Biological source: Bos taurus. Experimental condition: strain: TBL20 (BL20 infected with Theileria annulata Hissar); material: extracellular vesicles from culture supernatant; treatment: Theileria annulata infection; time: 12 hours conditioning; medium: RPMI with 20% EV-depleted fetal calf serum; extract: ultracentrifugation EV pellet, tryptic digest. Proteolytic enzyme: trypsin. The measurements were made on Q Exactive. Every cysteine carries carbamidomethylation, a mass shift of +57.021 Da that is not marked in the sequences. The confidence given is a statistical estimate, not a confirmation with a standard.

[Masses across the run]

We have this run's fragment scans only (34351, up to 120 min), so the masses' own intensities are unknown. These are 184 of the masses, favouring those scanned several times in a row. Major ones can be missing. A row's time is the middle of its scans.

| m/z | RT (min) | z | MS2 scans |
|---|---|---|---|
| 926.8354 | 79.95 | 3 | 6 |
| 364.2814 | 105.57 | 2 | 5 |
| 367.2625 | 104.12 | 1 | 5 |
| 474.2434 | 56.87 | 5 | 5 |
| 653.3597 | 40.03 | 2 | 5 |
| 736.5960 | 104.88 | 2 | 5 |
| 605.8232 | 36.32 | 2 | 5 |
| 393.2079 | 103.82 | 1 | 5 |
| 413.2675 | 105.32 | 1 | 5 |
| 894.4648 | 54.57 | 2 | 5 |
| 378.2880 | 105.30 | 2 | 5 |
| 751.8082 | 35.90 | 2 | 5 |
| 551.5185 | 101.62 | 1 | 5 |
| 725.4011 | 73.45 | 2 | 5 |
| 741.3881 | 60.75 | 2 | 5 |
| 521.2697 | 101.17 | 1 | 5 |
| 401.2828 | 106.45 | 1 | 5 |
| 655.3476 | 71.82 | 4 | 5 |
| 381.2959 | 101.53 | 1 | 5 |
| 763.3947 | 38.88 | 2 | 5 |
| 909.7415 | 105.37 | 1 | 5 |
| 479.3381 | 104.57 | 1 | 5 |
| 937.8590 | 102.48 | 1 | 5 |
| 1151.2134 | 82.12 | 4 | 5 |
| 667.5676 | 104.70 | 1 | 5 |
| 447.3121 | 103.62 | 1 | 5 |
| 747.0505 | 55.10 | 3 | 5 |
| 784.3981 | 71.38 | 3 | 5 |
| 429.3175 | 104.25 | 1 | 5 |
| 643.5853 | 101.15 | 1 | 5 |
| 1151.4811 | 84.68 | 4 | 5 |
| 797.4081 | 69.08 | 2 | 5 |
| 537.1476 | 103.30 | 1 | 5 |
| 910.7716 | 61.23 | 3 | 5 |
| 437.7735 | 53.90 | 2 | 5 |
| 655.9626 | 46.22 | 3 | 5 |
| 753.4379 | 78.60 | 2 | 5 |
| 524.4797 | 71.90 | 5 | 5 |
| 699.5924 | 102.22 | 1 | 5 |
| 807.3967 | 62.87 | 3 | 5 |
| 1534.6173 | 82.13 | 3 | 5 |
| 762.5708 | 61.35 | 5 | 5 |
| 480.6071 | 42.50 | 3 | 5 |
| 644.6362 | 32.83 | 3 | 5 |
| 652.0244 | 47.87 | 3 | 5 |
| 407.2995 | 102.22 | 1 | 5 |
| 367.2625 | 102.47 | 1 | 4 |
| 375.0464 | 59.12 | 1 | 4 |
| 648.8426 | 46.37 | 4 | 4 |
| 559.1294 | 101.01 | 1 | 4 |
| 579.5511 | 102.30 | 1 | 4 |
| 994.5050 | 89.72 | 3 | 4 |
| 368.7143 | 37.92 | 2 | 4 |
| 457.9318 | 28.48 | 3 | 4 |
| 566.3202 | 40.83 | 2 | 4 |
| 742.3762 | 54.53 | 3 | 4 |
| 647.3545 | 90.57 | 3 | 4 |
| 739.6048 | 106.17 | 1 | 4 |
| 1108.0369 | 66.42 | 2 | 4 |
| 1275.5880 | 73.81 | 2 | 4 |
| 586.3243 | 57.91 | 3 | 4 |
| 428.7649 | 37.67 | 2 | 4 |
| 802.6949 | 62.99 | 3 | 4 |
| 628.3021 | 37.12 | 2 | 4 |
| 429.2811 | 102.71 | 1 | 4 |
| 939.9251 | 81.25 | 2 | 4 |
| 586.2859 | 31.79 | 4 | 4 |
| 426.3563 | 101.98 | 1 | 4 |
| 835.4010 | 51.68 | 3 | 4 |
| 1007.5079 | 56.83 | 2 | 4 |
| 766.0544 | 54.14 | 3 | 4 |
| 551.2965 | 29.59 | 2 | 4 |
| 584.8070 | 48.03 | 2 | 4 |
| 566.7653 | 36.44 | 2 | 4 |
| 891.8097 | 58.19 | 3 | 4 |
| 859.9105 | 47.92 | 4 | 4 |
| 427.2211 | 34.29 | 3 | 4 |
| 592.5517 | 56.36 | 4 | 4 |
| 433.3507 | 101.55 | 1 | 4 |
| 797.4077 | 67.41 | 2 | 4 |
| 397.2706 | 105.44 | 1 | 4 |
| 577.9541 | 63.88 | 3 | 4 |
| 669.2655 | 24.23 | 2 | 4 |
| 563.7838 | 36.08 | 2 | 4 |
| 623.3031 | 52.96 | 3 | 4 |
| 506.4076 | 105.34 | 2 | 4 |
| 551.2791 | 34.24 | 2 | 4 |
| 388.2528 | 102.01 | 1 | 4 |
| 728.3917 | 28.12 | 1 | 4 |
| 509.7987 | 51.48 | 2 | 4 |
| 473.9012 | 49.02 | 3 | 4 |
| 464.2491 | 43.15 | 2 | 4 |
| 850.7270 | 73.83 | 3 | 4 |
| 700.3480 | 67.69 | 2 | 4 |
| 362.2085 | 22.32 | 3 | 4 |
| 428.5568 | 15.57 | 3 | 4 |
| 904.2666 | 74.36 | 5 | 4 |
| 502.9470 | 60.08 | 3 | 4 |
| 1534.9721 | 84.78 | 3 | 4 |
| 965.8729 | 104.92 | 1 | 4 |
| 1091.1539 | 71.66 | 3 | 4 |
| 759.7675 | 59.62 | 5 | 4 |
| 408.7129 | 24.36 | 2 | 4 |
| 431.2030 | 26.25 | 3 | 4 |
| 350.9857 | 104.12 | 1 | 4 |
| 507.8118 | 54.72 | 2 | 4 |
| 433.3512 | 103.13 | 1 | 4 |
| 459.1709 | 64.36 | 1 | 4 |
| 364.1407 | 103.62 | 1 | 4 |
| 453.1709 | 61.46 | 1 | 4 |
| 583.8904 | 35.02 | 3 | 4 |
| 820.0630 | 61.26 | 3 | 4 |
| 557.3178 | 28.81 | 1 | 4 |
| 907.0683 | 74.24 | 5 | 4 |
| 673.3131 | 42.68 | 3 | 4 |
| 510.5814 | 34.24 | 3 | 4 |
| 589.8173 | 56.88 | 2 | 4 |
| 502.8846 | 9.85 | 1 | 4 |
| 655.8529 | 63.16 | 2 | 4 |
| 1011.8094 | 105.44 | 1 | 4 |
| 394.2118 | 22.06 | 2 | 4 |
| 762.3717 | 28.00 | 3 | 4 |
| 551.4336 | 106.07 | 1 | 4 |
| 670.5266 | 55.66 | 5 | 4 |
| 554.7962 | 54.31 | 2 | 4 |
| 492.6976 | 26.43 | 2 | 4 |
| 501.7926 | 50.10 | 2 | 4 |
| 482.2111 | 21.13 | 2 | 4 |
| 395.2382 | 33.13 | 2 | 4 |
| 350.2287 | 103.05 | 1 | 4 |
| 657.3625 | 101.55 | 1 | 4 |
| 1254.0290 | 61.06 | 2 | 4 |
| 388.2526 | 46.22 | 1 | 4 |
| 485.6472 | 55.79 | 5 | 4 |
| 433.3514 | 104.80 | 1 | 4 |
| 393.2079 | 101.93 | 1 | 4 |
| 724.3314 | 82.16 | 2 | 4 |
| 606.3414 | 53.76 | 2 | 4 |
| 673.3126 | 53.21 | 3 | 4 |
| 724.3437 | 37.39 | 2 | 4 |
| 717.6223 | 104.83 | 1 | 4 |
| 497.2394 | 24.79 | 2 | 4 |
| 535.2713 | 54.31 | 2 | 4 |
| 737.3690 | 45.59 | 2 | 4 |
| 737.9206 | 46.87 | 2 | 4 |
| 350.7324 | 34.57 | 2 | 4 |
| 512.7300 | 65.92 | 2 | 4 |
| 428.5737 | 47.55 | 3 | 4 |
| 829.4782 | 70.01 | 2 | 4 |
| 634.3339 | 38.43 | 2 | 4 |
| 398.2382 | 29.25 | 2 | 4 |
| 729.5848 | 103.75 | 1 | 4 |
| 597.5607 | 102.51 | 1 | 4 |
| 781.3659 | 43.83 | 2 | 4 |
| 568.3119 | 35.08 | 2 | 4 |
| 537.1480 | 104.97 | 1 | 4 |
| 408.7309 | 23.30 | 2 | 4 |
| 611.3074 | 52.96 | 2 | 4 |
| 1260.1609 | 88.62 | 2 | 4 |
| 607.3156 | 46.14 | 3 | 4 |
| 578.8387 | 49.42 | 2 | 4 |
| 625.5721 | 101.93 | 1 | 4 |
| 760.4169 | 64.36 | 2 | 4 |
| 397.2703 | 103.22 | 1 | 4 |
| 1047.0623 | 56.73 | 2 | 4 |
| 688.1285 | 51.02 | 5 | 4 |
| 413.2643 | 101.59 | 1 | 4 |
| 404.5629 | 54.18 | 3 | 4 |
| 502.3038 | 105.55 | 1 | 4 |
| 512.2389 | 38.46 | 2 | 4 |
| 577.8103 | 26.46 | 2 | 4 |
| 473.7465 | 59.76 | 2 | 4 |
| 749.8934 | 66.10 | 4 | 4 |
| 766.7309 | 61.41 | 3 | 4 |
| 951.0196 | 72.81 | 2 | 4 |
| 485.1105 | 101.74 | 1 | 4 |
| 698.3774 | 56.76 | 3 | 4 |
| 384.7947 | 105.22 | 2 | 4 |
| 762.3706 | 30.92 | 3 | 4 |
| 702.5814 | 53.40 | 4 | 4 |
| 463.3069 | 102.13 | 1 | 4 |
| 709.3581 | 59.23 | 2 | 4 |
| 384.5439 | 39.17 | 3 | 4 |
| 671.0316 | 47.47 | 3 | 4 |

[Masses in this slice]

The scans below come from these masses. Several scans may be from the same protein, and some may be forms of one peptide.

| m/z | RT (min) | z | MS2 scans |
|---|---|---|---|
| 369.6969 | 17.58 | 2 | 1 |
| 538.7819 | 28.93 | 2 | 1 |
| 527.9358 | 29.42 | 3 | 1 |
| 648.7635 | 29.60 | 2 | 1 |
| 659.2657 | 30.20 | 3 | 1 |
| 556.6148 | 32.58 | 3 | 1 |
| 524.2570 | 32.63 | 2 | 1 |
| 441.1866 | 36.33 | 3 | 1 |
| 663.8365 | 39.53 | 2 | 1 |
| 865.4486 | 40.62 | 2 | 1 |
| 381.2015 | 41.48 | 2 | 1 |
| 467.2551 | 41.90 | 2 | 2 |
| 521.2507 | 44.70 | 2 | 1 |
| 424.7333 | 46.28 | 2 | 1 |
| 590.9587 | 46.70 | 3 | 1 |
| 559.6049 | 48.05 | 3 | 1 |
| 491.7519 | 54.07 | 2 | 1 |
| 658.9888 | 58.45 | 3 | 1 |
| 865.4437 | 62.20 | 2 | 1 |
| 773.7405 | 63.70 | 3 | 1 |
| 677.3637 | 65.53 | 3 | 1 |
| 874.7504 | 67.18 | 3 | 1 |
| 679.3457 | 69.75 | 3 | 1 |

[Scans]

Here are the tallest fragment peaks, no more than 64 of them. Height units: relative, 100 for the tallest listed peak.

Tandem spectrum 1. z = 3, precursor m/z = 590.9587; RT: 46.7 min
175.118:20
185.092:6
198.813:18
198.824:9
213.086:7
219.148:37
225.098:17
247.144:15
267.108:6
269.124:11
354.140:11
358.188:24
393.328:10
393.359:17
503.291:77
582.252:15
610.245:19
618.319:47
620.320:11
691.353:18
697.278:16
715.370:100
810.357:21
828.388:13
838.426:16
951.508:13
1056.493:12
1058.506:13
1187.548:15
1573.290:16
Proposed sequence: VFLSHEDLDPDSIQR [secure]
Interpreted peaks:
175.118  y1
185.092  internal-DP-CO
213.086  internal-DP
219.148  a2
225.098  internal-SH
247.144  b2
267.108  internal-HE
354.140  internal-SHE
358.188  y6^2
503.291  y4
618.319  y5
715.370  y6
828.388  b7
1056.493  b9
1058.506  y9
1187.548  y10

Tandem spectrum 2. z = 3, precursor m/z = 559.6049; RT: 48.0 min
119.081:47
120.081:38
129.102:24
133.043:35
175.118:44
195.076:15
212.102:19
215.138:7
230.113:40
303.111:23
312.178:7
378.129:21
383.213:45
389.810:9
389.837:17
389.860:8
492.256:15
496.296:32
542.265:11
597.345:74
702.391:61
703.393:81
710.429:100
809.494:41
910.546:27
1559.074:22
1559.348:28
Proposed sequence: TQFDDCTVLTIAHR [secure]
Interpreted peaks:
120.081  immonium F
133.043  immonium C(cam)
175.118  y1
212.102  b2-H2O
215.138  internal-LT
230.113  b2
312.178  y2
378.129  internal-FDD
383.213  y3
496.296  y4
597.345  y5
710.429  y6
809.494  y7
910.546  y8

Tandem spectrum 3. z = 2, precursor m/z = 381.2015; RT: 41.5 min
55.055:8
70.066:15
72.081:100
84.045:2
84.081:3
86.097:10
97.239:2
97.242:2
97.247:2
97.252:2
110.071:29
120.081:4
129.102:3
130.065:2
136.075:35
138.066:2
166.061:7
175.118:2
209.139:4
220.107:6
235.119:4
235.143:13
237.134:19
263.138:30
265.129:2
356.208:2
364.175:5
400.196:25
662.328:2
Proposed sequence: none found

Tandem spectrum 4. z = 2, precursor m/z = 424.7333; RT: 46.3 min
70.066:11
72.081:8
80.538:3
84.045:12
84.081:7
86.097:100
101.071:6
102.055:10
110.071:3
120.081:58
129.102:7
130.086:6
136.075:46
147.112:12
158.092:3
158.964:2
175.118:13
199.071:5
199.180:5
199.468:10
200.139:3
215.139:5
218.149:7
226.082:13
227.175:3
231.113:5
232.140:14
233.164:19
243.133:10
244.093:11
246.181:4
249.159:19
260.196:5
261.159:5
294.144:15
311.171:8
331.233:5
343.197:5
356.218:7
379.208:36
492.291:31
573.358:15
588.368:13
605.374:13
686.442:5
Proposed sequence: ENILFGR [secure]
Interpreted peaks:
84.045  immonium E-H2O
86.097  immonium L/I
102.055  a1
120.081  immonium F
158.092  y1-NH3
175.118  y1
199.180  internal-IL-CO
226.082  b2-H2O
227.175  internal-IL
232.140  y2
233.164  internal-LF-CO
244.093  b2
261.159  internal-LF
379.208  y3
492.291  y4
605.374  y5

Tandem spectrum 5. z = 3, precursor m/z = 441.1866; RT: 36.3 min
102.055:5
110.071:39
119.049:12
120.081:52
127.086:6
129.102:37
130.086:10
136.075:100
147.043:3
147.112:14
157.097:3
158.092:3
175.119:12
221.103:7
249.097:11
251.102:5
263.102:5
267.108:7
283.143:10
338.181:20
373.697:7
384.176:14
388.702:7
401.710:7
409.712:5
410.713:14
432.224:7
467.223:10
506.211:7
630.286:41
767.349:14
Proposed sequence: YFDEHYEYR [secure]
Interpreted peaks:
102.055  immonium E
110.071  immonium H
120.081  immonium F
136.075  immonium Y
158.092  y1-NH3
175.119  y1
249.097  internal-EH-H2O
263.102  internal-FD
267.108  internal-EH
283.143  a2
338.181  y2
384.176  y5^2
467.223  y3
506.211  y7^2
630.286  y4
767.349  y5

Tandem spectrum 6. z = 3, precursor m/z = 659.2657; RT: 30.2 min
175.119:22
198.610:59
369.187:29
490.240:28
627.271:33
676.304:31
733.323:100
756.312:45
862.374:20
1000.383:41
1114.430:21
Proposed sequence: RPDEEEEDNEGGEWER [secure]
Interpreted peaks:
175.119  y1
369.187  b3
490.240  y3
627.271  b5
676.304  y5
733.323  y6
756.312  b6
862.374  y7
1000.383  b8
1114.430  b9

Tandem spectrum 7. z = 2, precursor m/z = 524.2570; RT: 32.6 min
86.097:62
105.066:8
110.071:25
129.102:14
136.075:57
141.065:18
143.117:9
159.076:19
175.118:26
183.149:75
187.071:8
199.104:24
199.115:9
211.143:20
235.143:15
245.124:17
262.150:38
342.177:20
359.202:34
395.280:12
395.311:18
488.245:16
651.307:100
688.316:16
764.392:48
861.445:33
Proposed sequence: GEPLYEPSR [secure]
Interpreted peaks:
86.097  immonium L/I
136.075  immonium Y
159.076  a2
175.118  y1
183.149  internal-PL-CO
187.071  b2
211.143  internal-PL
245.124  y2-NH3
262.150  y2
342.177  y3-NH3
359.202  y3
488.245  y4
651.307  y5
764.392  y6
861.445  y7

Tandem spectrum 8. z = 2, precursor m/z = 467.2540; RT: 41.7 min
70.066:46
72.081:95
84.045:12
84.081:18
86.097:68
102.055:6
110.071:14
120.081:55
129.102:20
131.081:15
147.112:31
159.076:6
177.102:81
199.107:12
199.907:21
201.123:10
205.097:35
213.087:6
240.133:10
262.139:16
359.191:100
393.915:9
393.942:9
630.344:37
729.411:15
Proposed sequence: GFVSALPDK [secure]
Interpreted peaks:
70.066  immonium P
72.081  immonium V
84.081  immonium K-NH3
86.097  immonium L/I
120.081  immonium F
129.102  y1-H2O
131.081  internal-SA-CO
147.112  y1
159.076  internal-SA
177.102  a2
205.097  b2
213.087  internal-PD
262.139  y2
359.191  y3
630.344  y6
729.411  y7

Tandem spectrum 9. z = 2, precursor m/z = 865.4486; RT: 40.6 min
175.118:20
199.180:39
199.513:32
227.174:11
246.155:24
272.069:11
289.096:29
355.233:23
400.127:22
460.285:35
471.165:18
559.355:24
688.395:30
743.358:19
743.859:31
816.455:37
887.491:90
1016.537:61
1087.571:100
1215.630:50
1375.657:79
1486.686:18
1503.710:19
Proposed sequence: IIQCQAEAQEVTIAR [secure]
Interpreted peaks:
175.118  y1
199.180  a2
227.174  b2
246.155  y2
289.096  internal-QC
355.233  b3
460.285  y4
559.355  y5
688.395  y6
743.358  y13-H2O^2
743.859  y13-H2O^2 iso1
816.455  y7
887.491  y8
1016.537  y9
1087.571  y10
1215.630  y11
1375.657  y12
1486.686  y13-NH3
1503.710  y13

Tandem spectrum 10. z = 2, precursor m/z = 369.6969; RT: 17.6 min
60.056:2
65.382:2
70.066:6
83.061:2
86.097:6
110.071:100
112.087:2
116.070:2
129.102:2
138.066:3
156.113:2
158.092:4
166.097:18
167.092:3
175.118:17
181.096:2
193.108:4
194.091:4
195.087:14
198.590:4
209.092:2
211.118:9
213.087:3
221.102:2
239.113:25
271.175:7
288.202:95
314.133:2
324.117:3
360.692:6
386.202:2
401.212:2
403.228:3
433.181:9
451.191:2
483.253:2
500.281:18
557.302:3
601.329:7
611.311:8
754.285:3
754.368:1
Proposed sequence: not identified

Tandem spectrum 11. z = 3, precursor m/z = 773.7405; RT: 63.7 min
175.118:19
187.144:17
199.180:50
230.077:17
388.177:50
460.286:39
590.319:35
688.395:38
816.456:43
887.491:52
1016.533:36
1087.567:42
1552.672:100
Compared with scan 9, the neutral mass is about 589.32 Da heavier. The peaks in common include that scan's y1, y4, y6, y7, y8, y9 and y10.
Proposed sequence: LIEAYIIQCQAEAQEVTIAR [probable]
Interpreted peaks:
175.118  y1
199.180  a2
460.286  y4
590.319  b5
688.395  y6
816.456  y7
887.491  y8
1016.533  y9
1087.567  y10

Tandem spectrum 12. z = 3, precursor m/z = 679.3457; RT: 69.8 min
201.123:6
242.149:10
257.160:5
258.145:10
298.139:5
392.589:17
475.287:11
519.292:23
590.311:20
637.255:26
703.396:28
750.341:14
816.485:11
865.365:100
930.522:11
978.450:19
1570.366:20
Proposed sequence: SYRDDIDLQNLIDSLQK [secure]
Interpreted peaks:
201.123  internal-SL
242.149  internal-LQ
257.160  y2-H2O
258.145  y2-NH3
475.287  y4
590.311  y5
637.255  b5
703.396  y6
750.341  b6
816.485  y7
865.365  b7
930.522  y8
978.450  b8

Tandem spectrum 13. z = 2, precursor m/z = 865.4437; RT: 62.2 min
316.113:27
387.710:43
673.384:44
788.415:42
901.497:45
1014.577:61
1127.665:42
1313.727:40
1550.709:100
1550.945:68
Proposed sequence: ESAEGEIIIDDINIAK [probable]
Interpreted peaks:
316.113  internal-EGE
673.384  y6
788.415  y7
901.497  y8
1014.577  y9
1127.665  y10
1313.727  y12

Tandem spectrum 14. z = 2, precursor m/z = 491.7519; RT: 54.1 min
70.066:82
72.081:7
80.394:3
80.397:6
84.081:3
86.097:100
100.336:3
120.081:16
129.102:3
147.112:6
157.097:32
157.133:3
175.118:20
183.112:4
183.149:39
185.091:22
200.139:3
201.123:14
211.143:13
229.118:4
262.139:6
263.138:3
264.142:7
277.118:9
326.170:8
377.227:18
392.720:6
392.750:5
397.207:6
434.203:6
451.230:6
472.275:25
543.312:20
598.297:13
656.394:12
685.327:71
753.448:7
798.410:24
Proposed sequence: SPISFFER [secure]
Interpreted peaks:
70.066  immonium P
86.097  immonium L/I
120.081  immonium F
157.097  a2
175.118  y1
183.112  internal-IS-H2O
183.149  internal-PI-CO
185.091  b2
201.123  internal-IS
211.143  internal-PI
277.118  internal-FE
434.203  y3-NH3
451.230  y3
598.297  y4
685.327  y5
798.410  y6

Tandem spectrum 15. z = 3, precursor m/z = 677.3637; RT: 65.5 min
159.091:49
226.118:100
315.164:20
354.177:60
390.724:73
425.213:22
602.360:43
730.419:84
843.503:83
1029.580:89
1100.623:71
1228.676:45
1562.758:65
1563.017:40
Proposed sequence: GSVAYVPQQAWIQNISLR [probable]
Interpreted peaks:
159.091  immonium W
226.118  b3-H2O
315.164  b4
354.177  internal-PQQ
425.213  internal-PQQA
602.360  y5
730.419  y6
843.503  y7
1029.580  y8
1100.623  y9
1228.676  y10

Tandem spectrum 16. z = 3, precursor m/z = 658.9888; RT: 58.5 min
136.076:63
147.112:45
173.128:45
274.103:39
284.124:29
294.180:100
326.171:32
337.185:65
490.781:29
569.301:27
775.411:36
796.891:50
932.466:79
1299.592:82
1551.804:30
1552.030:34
Proposed sequence: [-17.0265]-QATVGDINTERPGMLDFK [probable]
Interpreted peaks:
147.112  y1
284.124  b3
294.180  y2
796.891  y14^2
932.466  y17^2

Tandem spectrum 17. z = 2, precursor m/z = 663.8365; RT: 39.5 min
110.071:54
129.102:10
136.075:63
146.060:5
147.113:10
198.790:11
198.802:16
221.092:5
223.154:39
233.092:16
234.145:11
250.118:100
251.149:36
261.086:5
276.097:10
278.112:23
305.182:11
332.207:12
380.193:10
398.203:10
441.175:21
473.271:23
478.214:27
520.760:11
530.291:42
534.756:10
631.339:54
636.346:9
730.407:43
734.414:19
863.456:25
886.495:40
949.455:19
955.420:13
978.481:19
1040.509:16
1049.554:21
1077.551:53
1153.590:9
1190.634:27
Proposed sequence: NYYGVVTGPAASK [secure]
Interpreted peaks:
129.102  y1-H2O
136.075  immonium Y
147.113  y1
221.092  internal-YG
234.145  y2
250.118  a2
261.086  b2-NH3
278.112  b2
305.182  y3
441.175  b3
473.271  y5
530.291  y6
631.339  y7
730.407  y8
886.495  y10
1049.554  y11

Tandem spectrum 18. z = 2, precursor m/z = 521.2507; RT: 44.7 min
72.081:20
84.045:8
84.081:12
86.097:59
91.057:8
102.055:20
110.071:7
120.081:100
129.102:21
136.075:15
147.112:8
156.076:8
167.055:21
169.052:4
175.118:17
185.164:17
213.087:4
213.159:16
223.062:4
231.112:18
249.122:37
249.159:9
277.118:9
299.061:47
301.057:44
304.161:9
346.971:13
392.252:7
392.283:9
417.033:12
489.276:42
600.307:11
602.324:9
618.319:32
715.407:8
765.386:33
Proposed sequence: EFFESNIR [probable]
Interpreted peaks:
84.045  immonium E-H2O
86.097  immonium L/I
102.055  a1
120.081  immonium F
175.118  y1
249.122  a2
277.118  b2
489.276  y4
600.307  y5-H2O
618.319  y5
765.386  y6

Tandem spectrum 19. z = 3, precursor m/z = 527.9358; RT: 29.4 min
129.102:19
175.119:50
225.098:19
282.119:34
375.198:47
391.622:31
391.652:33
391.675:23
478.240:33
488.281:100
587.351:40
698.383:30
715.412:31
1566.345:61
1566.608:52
Proposed sequence: SHGLTQQDQVIAER [secure]
Interpreted peaks:
175.119  y1
225.098  b2
282.119  b3
375.198  y3
478.240  b5-H2O
488.281  y4
587.351  y5
698.383  y6-NH3
715.412  y6

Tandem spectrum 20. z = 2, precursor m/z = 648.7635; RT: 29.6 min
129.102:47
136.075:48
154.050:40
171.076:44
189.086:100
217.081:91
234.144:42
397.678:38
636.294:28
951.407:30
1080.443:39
Proposed sequence: SEEGEETWDSK [probable]
Interpreted peaks:
129.102  y1-H2O
189.086  a2
217.081  b2
234.144  y2
636.294  y5
951.407  y8
1080.443  y9

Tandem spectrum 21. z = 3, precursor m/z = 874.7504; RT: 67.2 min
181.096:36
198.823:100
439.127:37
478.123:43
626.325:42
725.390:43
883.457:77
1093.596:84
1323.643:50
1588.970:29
Proposed sequence: AVYCDSDVYLLDDPLSAVDAHVGK [uncertain]
Interpreted peaks:
439.127  internal-YCD
478.123  internal-CDSD
626.325  y6
725.390  y7
883.457  y9
1093.596  y11
1323.643  y13

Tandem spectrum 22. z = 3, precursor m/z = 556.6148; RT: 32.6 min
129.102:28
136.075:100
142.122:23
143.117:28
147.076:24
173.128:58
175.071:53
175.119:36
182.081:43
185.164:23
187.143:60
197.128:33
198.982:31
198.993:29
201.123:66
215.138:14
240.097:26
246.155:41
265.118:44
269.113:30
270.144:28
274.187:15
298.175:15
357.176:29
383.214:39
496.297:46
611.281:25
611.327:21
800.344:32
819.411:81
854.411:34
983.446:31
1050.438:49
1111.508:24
Proposed sequence: ITTLQQENEDLHAR [secure]
Interpreted peaks:
175.119  y1
187.143  a2
197.128  b2-H2O
215.138  b2
246.155  y2
298.175  b3-H2O
383.214  y3
496.297  y4
611.281  y10-H2O^2
611.327  y5
854.411  y7
983.446  y8
1111.508  y9

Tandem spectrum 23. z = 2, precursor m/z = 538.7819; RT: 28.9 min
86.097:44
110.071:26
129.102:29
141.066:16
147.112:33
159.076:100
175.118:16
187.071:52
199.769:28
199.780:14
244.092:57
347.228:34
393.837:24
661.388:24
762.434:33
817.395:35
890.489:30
Proposed sequence: DAGATNSITVK [secure]
Interpreted peaks:
86.097  immonium L/I
129.102  y1-H2O
147.112  y1
159.076  a2
187.071  b2
244.092  b3
347.228  y3
661.388  y6
762.434  y7
890.489  y9

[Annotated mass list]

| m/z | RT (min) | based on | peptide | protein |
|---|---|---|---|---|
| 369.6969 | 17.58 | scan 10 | unassigned | - |
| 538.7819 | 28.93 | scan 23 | DAGATNSITVK | ABCC1 |
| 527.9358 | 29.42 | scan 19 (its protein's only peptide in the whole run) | SHGLTQQDQVIAER | ZFYVE19 (rests on one peptide) |
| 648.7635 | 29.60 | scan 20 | SEEGEETWDSK | EIF4G1 |
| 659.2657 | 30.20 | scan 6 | RPDEEEEDNEGGEWER | EIF3C |
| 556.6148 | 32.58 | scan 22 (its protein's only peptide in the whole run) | ITTLQQENEDLHAR | CCDC69 (rests on one peptide) |
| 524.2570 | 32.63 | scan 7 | GEPLYEPSR | SPP2 |
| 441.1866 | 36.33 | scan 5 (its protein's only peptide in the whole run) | YFDEHYEYR | CKS2 (rests on one peptide) |
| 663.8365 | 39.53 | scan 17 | NYYGVVTGPAASK | BROX |
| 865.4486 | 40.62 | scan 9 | IIQCQAEAQEVTIAR | BROX |
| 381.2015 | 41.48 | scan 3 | unassigned | - |
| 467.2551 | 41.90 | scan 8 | GFVSALPDK | ABCC1 |
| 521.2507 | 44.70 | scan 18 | EFFESNIR | TSPAN14 |
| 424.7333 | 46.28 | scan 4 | ENILFGR | ABCC1 |
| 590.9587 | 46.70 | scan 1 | VFLSHEDLDPDSIQR | ABCC1 |
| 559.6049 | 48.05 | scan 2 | TQFDDCTVLTIAHR | ABCC1 |
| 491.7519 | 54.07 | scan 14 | SPISFFER | ABCC1 |
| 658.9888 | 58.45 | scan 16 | [-17.0265]-QATVGDINTERPGMLDFK | DBI |
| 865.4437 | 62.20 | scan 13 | ESAEGEIIIDDINIAK | ABCC1 |
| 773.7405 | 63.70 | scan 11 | LIEAYIIQCQAEAQEVTIAR | BROX |
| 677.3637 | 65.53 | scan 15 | GSVAYVPQQAWIQNISLR | ABCC1 |
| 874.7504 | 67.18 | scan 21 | AVYCDSDVYLLDDPLSAVDAHVGK (uncertain) | ABCC1, if the peptide is right |
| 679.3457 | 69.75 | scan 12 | SYRDDIDLQNLIDSLQK | TSPAN14 |

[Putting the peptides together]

- Scans 1, 2, 4, 8, 13, 14, 15 and 23: 8 peptides of Multidrug resistance-associated protein 1 (ABCC1, Q8HXQ5). These scans cover residues 618-632, 637-647, 706-730, 1058-1065, 1344-1359, 1409-1417 and 1473-1486 of its 1530 residues. Scan 21 may belong here too.
- Scans 9, 11 and 17: 3 peptides of BRO1 domain-containing protein BROX (BROX, A0AAA9S9F0). These scans cover residues 19-31 and 190-209 of its 422 residues.
- Scans 12 and 18: 2 peptides of Tetraspanin (TSPAN14, A0A3Q1MHM8). These scans cover residues 154-178 of its 299 residues.